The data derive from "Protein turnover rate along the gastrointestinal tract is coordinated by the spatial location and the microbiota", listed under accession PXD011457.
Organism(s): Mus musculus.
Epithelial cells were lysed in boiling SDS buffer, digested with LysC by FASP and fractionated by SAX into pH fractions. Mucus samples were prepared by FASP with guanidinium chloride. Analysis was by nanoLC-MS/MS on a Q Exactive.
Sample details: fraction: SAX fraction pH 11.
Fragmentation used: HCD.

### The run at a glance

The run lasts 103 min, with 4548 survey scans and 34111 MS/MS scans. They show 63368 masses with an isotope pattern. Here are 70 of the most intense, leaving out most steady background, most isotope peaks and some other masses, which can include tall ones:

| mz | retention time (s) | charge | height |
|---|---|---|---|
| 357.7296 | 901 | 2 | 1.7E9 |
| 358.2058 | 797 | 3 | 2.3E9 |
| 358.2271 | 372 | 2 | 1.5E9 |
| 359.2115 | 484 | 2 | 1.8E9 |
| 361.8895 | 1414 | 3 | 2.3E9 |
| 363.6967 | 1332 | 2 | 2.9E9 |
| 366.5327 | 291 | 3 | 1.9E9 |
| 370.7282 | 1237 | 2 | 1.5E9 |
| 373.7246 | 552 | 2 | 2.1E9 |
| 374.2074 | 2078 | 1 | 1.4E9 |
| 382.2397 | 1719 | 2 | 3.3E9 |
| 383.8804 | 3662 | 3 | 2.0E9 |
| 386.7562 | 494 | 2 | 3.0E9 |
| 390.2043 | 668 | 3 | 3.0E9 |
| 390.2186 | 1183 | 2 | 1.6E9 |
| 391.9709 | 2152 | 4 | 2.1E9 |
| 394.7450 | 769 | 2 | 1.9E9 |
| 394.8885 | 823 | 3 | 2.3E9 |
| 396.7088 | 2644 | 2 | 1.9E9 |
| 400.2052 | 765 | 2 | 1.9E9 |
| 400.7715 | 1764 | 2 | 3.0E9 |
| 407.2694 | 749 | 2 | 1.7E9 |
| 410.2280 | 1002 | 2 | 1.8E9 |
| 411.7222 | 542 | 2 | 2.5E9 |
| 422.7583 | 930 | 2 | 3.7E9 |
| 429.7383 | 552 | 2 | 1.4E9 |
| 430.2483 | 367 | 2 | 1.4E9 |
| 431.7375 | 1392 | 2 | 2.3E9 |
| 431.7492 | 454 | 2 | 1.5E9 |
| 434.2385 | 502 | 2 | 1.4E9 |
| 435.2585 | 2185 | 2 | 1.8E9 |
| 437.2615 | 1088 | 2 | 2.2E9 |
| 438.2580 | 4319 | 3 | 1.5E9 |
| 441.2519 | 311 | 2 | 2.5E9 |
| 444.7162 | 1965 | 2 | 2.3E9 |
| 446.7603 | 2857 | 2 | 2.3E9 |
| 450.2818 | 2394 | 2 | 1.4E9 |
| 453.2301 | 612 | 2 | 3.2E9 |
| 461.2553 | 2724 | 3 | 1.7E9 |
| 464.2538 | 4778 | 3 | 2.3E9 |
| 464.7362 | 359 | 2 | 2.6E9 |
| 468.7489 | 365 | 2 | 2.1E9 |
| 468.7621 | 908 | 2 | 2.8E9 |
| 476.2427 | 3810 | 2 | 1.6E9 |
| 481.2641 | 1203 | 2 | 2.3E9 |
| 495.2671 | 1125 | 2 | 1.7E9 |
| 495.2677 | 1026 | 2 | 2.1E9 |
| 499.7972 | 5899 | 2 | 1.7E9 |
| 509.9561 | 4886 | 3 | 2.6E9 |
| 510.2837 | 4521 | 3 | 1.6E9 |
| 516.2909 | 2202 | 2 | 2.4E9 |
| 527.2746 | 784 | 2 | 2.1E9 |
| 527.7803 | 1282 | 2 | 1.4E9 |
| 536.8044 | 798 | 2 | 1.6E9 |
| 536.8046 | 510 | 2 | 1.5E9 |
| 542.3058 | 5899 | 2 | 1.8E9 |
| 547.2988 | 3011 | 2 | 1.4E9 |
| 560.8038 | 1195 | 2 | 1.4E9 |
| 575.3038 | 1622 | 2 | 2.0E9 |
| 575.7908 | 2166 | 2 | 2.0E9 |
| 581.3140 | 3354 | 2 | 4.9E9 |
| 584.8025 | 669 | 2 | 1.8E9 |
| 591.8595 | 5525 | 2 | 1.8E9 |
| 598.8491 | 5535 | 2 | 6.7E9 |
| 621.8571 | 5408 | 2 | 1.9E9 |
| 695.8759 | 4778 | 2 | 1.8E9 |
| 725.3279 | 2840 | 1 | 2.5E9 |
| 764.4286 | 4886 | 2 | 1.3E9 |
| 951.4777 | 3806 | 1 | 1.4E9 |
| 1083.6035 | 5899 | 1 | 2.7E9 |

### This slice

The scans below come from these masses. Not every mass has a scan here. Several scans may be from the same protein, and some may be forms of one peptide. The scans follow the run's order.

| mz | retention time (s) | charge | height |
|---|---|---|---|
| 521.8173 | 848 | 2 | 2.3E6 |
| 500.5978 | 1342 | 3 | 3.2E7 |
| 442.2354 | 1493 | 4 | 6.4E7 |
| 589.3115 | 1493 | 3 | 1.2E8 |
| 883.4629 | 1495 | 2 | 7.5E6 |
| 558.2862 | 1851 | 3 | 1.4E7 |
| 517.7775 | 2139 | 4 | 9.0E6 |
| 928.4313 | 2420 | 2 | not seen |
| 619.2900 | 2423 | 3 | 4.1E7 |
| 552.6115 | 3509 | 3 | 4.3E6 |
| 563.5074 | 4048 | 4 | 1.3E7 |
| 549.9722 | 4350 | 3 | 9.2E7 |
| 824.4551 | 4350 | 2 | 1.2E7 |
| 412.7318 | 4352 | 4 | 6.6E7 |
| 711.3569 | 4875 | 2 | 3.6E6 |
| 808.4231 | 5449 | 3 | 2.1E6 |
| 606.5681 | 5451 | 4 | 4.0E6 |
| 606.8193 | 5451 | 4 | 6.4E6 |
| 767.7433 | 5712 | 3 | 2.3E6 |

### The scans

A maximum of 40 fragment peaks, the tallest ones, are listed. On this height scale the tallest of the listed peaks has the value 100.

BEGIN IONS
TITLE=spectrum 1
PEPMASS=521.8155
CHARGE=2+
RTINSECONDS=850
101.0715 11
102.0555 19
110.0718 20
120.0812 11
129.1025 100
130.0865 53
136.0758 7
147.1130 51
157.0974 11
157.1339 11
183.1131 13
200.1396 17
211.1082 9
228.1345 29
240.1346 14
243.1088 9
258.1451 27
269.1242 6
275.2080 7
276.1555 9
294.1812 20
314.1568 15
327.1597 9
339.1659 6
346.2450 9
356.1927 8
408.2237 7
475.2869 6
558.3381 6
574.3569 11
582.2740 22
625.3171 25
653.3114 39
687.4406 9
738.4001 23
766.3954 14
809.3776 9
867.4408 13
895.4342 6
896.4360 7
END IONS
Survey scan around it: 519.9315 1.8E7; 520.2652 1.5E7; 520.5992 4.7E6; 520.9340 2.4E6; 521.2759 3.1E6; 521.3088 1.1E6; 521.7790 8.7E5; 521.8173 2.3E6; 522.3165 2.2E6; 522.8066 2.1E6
Putative peptide: LNQLVEAKK
Certainty: 99%
Close rivals: none found
Source protein: Cell division cycle protein 23 homolog (Cdc23, Q8BGZ4)
Fragment ions: Imm-Q = 101.0715, Imm-E = 102.0555, y1-H2O = 129.1025, y1-NH3 = 130.0865, y1 = 147.1130, a2 = 200.1396, b2-NH3 = 211.1082, b2 = 228.1345, y2 = 275.2080, b3-NH3 = 339.1659, y3 = 346.2450, b3 = 356.1927, y4 = 475.2869, y5 = 574.3569, y6 = 687.4406

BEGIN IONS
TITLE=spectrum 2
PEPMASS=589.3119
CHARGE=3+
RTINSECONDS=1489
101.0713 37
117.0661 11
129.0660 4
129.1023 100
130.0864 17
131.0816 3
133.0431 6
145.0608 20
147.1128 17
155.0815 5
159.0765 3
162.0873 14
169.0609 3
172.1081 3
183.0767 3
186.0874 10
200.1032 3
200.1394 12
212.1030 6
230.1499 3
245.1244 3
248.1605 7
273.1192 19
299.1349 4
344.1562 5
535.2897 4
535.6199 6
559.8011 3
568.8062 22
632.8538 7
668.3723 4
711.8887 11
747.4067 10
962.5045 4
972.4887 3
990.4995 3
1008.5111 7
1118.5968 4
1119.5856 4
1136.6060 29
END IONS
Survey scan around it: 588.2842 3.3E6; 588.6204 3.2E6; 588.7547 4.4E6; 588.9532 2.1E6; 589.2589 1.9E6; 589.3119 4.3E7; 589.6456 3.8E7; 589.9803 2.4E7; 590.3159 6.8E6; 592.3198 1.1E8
Putative peptide: SGQASAKPNLRFSSSTK
Certainty: 99%
Close rivals: none found
Source protein: Peroxisomal bifunctional enzyme (Ehhadh, Q9DBM2)
Fragment ions: Imm-Q = 101.0713, a2 = 117.0661, y1-H2O = 129.1023, y1-NH3 = 130.0864, int AS-CO = 131.0816, b2 = 145.0608, y1 = 147.1128, int AS = 159.0765, int QA-CO = 172.1081, int GQ = 186.0874, int QA = 200.1032, int AK = 200.1394, int PN = 212.1030, y2-H2O = 230.1499, a3 = 245.1244, y2 = 248.1605, b3 = 273.1192, b4 = 344.1562, y10-H2O++ = 559.8011, y10++ = 568.8062, y11++ = 632.8538, y12++ = 668.3723, y13++ = 711.8887, y14++ = 747.4067, y10-H2O = 1118.5968, y10-NH3 = 1119.5856, y10 = 1136.6060

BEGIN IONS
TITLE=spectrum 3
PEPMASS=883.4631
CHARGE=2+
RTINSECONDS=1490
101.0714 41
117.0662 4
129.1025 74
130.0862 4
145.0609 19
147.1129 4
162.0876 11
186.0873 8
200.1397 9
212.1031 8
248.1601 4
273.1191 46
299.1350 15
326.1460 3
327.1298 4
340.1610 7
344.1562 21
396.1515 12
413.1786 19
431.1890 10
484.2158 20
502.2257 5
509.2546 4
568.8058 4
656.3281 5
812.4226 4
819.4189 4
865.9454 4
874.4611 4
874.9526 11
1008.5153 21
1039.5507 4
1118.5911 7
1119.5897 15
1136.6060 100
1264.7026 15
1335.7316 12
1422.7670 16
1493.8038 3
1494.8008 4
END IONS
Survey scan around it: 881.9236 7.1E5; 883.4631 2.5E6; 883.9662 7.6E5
Same neutral mass as scan 2, at another charge and at about the same time. Recurring here: scan 2's b2, b3, b4, y1, y2, y10 and y10++.
Putative peptide: SGQASAKPNLRFSSSTK
Certainty: 99%
Close rivals: none found
Source protein: Peroxisomal bifunctional enzyme (Ehhadh, Q9DBM2)
Fragment ions: Imm-Q = 101.0714, a2 = 117.0662, y1-H2O = 129.1025, y1-NH3 = 130.0862, b2 = 145.0609, y1 = 147.1129, int GQ = 186.0873, int AK = 200.1397, int PN = 212.1031, y2 = 248.1601, b3 = 273.1191, b4-H2O = 326.1460, b4-NH3 = 327.1298, b4 = 344.1562, b5-H2O = 413.1786, b5 = 431.1890, b6-H2O = 484.2158, b6 = 502.2257, y5 = 509.2546, y10++ = 568.8058, y6 = 656.3281, y7 = 812.4226, p-H2O++ = 874.4611, p-NH3++ = 874.9526, y9 = 1039.5507, y10-H2O = 1118.5911, y10-NH3 = 1119.5897, y10 = 1136.6060, y11 = 1264.7026, y12 = 1335.7316, y13 = 1422.7670, y14 = 1493.8038, y14 iso1 = 1494.8008

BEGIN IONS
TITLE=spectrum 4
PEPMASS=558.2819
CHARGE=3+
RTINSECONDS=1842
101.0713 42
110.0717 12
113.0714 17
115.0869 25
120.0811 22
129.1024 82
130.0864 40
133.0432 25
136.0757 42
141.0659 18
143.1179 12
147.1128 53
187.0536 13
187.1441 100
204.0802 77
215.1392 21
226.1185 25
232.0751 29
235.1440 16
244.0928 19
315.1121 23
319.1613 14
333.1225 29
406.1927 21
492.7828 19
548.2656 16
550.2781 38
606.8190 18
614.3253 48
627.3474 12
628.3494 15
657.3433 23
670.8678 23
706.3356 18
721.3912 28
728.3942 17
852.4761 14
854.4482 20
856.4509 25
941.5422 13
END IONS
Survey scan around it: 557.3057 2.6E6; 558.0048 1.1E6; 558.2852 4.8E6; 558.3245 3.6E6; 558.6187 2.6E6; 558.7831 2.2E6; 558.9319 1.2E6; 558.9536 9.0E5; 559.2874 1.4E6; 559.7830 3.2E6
Putative peptide: C(+57.02)ATLGGELPGERREK
Certainty: 90%
Close rivals: none found
Source protein: RIKEN cDNA 2900026A02 gene (2900026A02Rik, A0A1B0GR85)
Fragment ions: y1-H2O = 129.1024, y1-NH3 = 130.0864, a1 = 133.0432, y1 = 147.1128, a2 = 204.0802, b2 = 232.0751, int GGE = 244.0928, b3-H2O = 315.1121, b3 = 333.1225, y8++ = 492.7828, y11++ = 614.3253, y12++ = 670.8678, y13++ = 721.3912, y7-NH3 = 854.4482

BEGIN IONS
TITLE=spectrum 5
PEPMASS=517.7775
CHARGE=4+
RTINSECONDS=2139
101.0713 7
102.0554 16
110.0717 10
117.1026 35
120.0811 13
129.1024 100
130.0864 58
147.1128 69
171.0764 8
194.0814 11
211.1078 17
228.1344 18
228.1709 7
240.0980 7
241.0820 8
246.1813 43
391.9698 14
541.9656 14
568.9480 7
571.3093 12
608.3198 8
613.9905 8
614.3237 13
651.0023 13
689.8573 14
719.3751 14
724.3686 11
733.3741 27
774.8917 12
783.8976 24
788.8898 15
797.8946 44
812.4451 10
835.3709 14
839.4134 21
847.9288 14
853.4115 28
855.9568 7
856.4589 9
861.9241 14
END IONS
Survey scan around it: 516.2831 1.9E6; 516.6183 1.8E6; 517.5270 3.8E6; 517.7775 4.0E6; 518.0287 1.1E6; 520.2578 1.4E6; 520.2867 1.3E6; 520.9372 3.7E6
Putative peptide: VQESPSSRPERAPGLTEVK via the M+1 peak
Certainty: 90%
Close rivals: none found
Source protein: RIKEN cDNA 2900026A02 gene (2900026A02Rik, A0A1B0GR85)
Fragment ions: Imm-Q = 101.0713, Imm-E = 102.0554, y1-H2O = 129.1024, y1-NH3 = 130.0864, y1 = 147.1128, b2-NH3 = 211.1078, b2 = 228.1344, y2-H2O = 228.1709, y2 = 246.1813, y15+++ = 541.9656, int PERAPG = 608.3198, y17+++ = 613.9905, y17+++ iso1 = 614.3237, y15++ = 812.4451, b8-H2O = 853.4115, y16++ = 855.9568, y16++ iso1 = 856.4589

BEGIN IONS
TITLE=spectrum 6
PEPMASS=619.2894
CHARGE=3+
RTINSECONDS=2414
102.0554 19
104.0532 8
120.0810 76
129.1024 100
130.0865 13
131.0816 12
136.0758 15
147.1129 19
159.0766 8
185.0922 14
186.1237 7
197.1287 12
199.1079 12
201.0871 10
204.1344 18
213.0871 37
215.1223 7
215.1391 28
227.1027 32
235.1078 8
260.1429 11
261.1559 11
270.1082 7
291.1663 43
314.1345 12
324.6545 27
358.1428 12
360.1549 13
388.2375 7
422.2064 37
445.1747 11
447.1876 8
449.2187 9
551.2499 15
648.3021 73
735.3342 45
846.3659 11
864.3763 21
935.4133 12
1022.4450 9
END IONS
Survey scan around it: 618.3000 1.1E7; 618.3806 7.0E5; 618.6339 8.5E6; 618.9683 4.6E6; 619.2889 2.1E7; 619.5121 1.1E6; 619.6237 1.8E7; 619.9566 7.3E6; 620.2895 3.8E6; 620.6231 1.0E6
Putative peptide: KMKPDFSSAESPEMSGK
Certainty: 99%
Close rivals: none found
Source protein: Dehydrogenase/reductase SDR family member 1 (Dhrs1, Q99L04)
Fragment ions: Imm-E = 102.0554, Imm-M = 104.0532, Imm-F = 120.0810, y1-H2O = 129.1024, y1-NH3 = 130.0865, int SA-CO = 131.0816, y1 = 147.1129, int SA = 159.0766, int SP = 185.0922, y2-H2O = 186.1237, int PE-CO = 199.1079, int AE = 201.0871, y2 = 204.1344, int PD = 213.0871, int PE = 227.1027, int FS = 235.1078, b2 = 260.1429, y3 = 291.1663, int ESP = 314.1345, y6++ = 324.6545, int PEM = 358.1428, int PDF = 360.1549, b3 = 388.2375, y4 = 422.2064, int SPEM = 445.1747, int PDFS = 447.1876, y5 = 551.2499, y6 = 648.3021, y7 = 735.3342, y8-H2O = 846.3659, y8 = 864.3763, y9 = 935.4133, y10 = 1022.4450

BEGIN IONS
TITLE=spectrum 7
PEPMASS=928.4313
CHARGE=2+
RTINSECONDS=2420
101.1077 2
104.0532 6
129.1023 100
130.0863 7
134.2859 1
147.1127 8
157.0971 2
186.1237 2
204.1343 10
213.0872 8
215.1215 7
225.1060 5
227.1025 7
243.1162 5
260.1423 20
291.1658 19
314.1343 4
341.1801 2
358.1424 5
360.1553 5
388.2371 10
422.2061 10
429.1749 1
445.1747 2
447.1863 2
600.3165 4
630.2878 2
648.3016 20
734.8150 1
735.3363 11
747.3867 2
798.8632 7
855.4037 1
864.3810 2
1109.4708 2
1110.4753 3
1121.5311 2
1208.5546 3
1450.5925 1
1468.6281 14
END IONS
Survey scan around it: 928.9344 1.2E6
Same neutral mass as scan 6, in a different charge state and at about the same time. Recurring here: that scan's b3, y1, y2, y3, y4, y6, y7 and y8.
Putative peptide: KMKPDFSSAESPEMSGK
Certainty: 99%
Close rivals: none found
Source protein: Dehydrogenase/reductase SDR family member 1 (Dhrs1, Q99L04)
Fragment ions: a1 = 101.1077, Imm-M = 104.0532, y1-H2O = 129.1023, y1-NH3 = 130.0863, y1 = 147.1127, y2-H2O = 186.1237, y2 = 204.1343, int PD = 213.0872, int PE = 227.1025, b2-NH3 = 243.1162, b2 = 260.1423, y3 = 291.1658, int ESP = 314.1343, int KPD = 341.1801, int PEM = 358.1424, int PDF = 360.1553, b3 = 388.2371, y4 = 422.2061, int SPEM = 445.1747, int PDFS = 447.1863, b5 = 600.3165, y6-H2O = 630.2878, y6 = 648.3016, y14++ = 734.8150, y7 = 735.3363, b6 = 747.3867, y15++ = 798.8632, y8 = 864.3810, y11 = 1109.4708, b10 = 1121.5311, b11 = 1208.5546, y14 = 1468.6281

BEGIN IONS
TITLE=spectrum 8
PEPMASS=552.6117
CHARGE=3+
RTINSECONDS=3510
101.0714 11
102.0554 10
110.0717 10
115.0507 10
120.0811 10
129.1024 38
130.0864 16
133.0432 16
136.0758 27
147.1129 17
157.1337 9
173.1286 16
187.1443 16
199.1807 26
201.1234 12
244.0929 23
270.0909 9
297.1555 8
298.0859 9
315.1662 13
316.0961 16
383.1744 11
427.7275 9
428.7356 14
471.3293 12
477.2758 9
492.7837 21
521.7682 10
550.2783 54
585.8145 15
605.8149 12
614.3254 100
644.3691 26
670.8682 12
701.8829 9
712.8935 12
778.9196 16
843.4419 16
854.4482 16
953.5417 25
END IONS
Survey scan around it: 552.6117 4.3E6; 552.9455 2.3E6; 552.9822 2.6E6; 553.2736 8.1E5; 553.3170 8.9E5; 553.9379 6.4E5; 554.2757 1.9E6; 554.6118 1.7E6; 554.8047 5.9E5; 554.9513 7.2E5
Putative peptide: C(+39.99)ATLGGELPGERREK
Certainty: 40%
Close rivals: none found
Source protein: RIKEN cDNA 2900026A02 gene (2900026A02Rik, A0A1B0GR85), if the peptide is right
Fragment ions: Imm-E = 102.0554, y1-H2O = 129.1024, y1-NH3 = 130.0864, y1 = 147.1129, int GGE = 244.0929, b3-H2O = 298.0859, b3 = 316.0961, y7-NH3++ = 427.7275, y8++ = 492.7837, y10++ = 585.8145, y11-NH3++ = 605.8149, y11++ = 614.3254, y12++ = 670.8682, y7-NH3 = 854.4482

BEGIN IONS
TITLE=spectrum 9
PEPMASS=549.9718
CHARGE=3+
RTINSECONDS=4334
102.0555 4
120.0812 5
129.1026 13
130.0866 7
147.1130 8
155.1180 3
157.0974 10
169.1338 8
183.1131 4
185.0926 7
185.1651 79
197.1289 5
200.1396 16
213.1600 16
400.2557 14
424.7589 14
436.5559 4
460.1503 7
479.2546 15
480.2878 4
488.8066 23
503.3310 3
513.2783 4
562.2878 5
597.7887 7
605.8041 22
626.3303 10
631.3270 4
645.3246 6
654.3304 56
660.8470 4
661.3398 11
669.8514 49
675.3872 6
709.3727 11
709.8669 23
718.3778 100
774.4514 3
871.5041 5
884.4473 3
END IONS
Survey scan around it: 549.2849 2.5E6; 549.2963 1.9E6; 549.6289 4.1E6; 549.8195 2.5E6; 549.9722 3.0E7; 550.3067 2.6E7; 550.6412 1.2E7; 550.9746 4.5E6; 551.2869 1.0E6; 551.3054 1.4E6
Putative peptide: VLPSC(+57.02)DLARRYGLK
Certainty: 90%
Close rivals: none found
Source protein: Dehydrogenase/reductase SDR family member 1 (Dhrs1, Q99L04)
Fragment ions: y1-H2O = 129.1026, y1-NH3 = 130.0866, y1 = 147.1130, int PS-CO = 157.0974, int PS = 185.0926, a2 = 185.1651, b2 = 213.1600, int PSC(+57.02)D = 460.1503, y12+++ = 479.2546, y8++ = 488.8066, y10++ = 626.3303, y11-H2O++ = 660.8470, y11-NH3++ = 661.3398, y11++ = 669.8514, y12-H2O++ = 709.3727, y12-NH3++ = 709.8669, y12++ = 718.3778

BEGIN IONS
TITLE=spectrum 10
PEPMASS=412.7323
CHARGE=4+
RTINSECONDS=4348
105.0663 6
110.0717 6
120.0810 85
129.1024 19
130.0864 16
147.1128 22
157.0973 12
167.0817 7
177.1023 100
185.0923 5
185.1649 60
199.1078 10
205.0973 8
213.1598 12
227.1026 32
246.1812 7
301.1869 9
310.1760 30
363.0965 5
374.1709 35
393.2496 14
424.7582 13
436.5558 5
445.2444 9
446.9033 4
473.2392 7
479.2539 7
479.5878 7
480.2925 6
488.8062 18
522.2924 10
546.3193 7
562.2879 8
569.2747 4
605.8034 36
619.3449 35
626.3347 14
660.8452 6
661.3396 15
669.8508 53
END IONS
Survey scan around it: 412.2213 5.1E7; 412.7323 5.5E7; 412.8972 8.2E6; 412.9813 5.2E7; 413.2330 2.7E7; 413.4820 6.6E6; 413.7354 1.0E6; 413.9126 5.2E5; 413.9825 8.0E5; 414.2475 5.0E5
Same neutral mass as scan 9, in a different charge state and at about the same time. Shared peaks include scan 9's b2, y1, y8++, y10++, y11++ and y12+++.
Putative peptide: VLPSC(+57.02)DLARRYGLK
Certainty: 90%
Close rivals: none found
Source protein: Dehydrogenase/reductase SDR family member 1 (Dhrs1, Q99L04)
Fragment ions: y1-H2O = 129.1024, y1-NH3 = 130.0864, y1 = 147.1128, a2 = 185.1649, b2 = 213.1598, int SC(+57.02)D = 363.0965, y11+++ = 446.9033, y12+++ = 479.2539, y12+++ iso1 = 479.5878, y8-NH3++ = 480.2925, y8++ = 488.8062, y9++ = 546.3193, y10++ = 626.3347, y11-H2O++ = 660.8452, y11-NH3++ = 661.3396, y11++ = 669.8508

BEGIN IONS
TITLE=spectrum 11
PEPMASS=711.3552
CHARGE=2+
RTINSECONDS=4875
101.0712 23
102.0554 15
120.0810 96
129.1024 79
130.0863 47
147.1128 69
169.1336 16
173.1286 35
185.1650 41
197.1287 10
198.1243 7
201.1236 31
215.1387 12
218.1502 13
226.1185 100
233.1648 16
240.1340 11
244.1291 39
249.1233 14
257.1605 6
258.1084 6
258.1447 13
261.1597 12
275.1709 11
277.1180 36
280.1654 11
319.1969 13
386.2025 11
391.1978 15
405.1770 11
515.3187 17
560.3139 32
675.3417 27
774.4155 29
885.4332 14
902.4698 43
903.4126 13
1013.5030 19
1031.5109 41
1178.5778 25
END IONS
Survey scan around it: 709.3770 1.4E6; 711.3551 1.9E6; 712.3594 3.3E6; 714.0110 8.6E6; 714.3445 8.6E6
Putative peptide: (+43.01)-SLFEQVDREQK
Certainty: 90%
Close rivals: none found
Source protein: Dehydrogenase/reductase SDR family member 1 (Dhrs1, Q99L04)
Fragment ions: Imm-Q = 101.0712, Imm-E = 102.0554, Imm-F = 120.0810, y1-H2O = 129.1024, y1-NH3 = 130.0863, y1 = 147.1128, b2-H2O = 226.1185, int LF-CO = 233.1648, b2 = 244.1291, int FE-CO = 249.1233, y2-H2O = 257.1605, int EQ = 258.1084, y2-NH3 = 258.1447, int LF = 261.1597, y2 = 275.1709, int FE = 277.1180, y3-H2O = 386.2025, b3 = 391.1978, int FEQ = 405.1770, y4 = 560.3139, y5 = 675.3417, y6 = 774.4155, y7 = 902.4698, y8-H2O = 1013.5030, y8 = 1031.5109, y9 = 1178.5778

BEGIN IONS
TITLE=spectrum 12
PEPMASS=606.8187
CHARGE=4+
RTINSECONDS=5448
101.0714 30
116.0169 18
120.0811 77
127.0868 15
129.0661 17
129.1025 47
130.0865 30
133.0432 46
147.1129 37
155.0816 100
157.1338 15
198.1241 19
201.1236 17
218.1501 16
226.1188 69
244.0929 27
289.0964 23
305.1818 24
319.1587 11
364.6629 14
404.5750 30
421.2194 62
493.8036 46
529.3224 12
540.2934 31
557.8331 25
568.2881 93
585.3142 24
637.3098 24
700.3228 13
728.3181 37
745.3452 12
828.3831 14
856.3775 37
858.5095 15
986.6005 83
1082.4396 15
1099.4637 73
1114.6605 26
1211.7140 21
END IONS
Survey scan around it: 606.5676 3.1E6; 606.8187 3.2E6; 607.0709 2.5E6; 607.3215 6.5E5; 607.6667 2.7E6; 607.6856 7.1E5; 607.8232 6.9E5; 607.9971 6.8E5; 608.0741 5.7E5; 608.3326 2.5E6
Putative peptide: RTYFC(+57.02)QAGDIPGAPTTRILSAK via the M+1 peak
Certainty: 99%
Close rivals: none found
Source protein: RIKEN cDNA 2900026A02 gene (2900026A02Rik, A0A1B0GR85)
Fragment ions: Imm-Q = 101.0714, Imm-F = 120.0811, int PG-CO = 127.0868, int AG = 129.0661, y1-H2O = 129.1025, y1-NH3 = 130.0865, Imm-C(cam) = 133.0432, y1 = 147.1129, int PG = 155.0816, y2-NH3 = 201.1236, y2 = 218.1501, int PGA = 226.1188, int AGD = 244.0929, int C(+57.02)Q = 289.0964, y3 = 305.1818, b5++ = 364.6629, y12+++ = 404.5750, b3 = 421.2194, y9++ = 493.8036, y10++ = 529.3224, a4 = 540.2934, y11++ = 557.8331, b4 = 568.2881, a5 = 700.3228, b5 = 728.3181, a6 = 828.3831, b6 = 856.3775, y9 = 986.6005, b9-NH3 = 1082.4396, b9 = 1099.4637, y11 = 1114.6605, y12 = 1211.7140

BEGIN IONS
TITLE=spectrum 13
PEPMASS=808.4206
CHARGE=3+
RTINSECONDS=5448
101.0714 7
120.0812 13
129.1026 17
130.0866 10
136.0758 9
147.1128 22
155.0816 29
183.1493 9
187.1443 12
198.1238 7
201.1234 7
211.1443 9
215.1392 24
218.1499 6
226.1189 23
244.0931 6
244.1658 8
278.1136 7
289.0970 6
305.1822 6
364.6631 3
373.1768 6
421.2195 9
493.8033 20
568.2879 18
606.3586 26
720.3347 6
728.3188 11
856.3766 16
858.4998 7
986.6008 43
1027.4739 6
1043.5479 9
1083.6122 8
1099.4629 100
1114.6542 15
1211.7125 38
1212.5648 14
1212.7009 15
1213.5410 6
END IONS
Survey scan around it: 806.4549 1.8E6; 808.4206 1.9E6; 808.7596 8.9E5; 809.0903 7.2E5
Putative peptide: RTYFC(+57.02)QAGDIPGAPTTRILSAK
Certainty: 99%
Close rivals: none found
Source protein: RIKEN cDNA 2900026A02 gene (2900026A02Rik, A0A1B0GR85)
Fragment ions: Imm-Q = 101.0714, Imm-F = 120.0812, y1-H2O = 129.1026, y1-NH3 = 130.0866, Imm-Y = 136.0758, y1 = 147.1128, int PG = 155.0816, int IP-CO = 183.1493, y2-NH3 = 201.1234, int IP = 211.1443, y2 = 218.1499, int PGA = 226.1189, int AGD = 244.0931, int C(+57.02)Q = 289.0970, y3 = 305.1822, b5++ = 364.6631, b3 = 421.2195, y9++ = 493.8033, b4 = 568.2879, y12++ = 606.3586, b5 = 728.3188, b6 = 856.3766, y9 = 986.6008, b9 = 1099.4629, y11 = 1114.6542, y12 = 1211.7125

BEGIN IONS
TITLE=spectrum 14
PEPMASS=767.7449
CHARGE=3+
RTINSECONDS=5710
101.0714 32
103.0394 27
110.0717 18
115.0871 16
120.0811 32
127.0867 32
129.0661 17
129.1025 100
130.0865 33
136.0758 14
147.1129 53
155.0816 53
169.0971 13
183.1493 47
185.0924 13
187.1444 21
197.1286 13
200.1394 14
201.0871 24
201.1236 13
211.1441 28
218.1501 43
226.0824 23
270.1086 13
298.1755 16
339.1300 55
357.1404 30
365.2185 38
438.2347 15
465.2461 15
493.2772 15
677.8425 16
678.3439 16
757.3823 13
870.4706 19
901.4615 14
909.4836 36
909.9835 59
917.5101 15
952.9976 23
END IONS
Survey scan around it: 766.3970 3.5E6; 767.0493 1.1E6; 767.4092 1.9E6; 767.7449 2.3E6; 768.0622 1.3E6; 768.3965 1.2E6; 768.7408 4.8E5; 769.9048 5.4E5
Putative peptide: GAGPLSPSIQSRTMPVEQVFAK via the M+1 peak
Certainty: 90%
Close rivals: none found
Source protein: Receptor-type tyrosine-protein phosphatase F (Ptprf, A2A8L5)
Fragment ions: a2 = 101.0714, Imm-F = 120.0811, b2 = 129.0661, y1-H2O = 129.1025, y1-NH3 = 130.0865, y1 = 147.1129, y2-H2O = 200.1394, y2-NH3 = 201.1236, y2 = 218.1501, int PLS = 298.1755, y3 = 365.2185, b6-H2O = 465.2461, y16++ = 909.4836, y16++ iso1 = 909.9835, y8 = 917.5101, y17++ = 952.9976

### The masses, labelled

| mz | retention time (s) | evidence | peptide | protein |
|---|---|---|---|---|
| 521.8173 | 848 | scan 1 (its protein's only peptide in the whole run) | LNQLVEAKK | Cdc23 (rests on one peptide) |
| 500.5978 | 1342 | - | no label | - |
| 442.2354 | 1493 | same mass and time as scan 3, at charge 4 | SGQASAKPNLRFSSSTK | Ehhadh |
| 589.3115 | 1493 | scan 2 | SGQASAKPNLRFSSSTK | Ehhadh |
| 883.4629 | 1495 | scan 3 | SGQASAKPNLRFSSSTK | Ehhadh |
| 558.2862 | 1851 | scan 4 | C(+57.02)ATLGGELPGERREK | RIKEN cDNA 2900026A02 gene (A0A1B0GR85) |
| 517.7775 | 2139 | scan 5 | VQESPSSRPERAPGLTEVK via the M+1 peak | RIKEN cDNA 2900026A02 gene (A0A1B0GR85) |
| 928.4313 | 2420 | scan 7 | KMKPDFSSAESPEMSGK | Dhrs1 |
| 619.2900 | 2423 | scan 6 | KMKPDFSSAESPEMSGK | Dhrs1 |
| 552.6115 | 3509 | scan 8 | C(+39.99)ATLGGELPGERREK (only a guess) | RIKEN cDNA 2900026A02 gene (A0A1B0GR85), if the peptide is right |
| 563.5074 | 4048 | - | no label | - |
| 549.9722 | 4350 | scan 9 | VLPSC(+57.02)DLARRYGLK | Dhrs1 |
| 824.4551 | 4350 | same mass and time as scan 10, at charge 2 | VLPSC(+57.02)DLARRYGLK | Dhrs1 |
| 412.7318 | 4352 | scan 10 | VLPSC(+57.02)DLARRYGLK | Dhrs1 |
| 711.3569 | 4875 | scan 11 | (+43.01)-SLFEQVDREQK | Dhrs1 |
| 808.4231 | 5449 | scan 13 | RTYFC(+57.02)QAGDIPGAPTTRILSAK | RIKEN cDNA 2900026A02 gene (A0A1B0GR85) |
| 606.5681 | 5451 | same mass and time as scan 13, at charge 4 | RTYFC(+57.02)QAGDIPGAPTTRILSAK | RIKEN cDNA 2900026A02 gene (A0A1B0GR85) |
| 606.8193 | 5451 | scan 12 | RTYFC(+57.02)QAGDIPGAPTTRILSAK via the M+1 peak | RIKEN cDNA 2900026A02 gene (A0A1B0GR85) |
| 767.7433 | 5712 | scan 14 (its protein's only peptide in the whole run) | GAGPLSPSIQSRTMPVEQVFAK via the M+1 peak | Ptprf (rests on one peptide) |

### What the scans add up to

- Scans 4, 5, 12 and 13: 3 peptides of RIKEN cDNA 2900026A02 gene (2900026A02Rik, A0A1B0GR85). These scans cover residues 30-51, 398-416 and 529-543 of its 1767 residues. Scan 8 may belong here too.
- Scans 6, 7, 9, 10 and 11: 3 peptides of Dehydrogenase/reductase SDR family member 1 (Dhrs1, Q99L04). These scans cover residues 73-83, 218-234 and 252-265 of its 313 residues.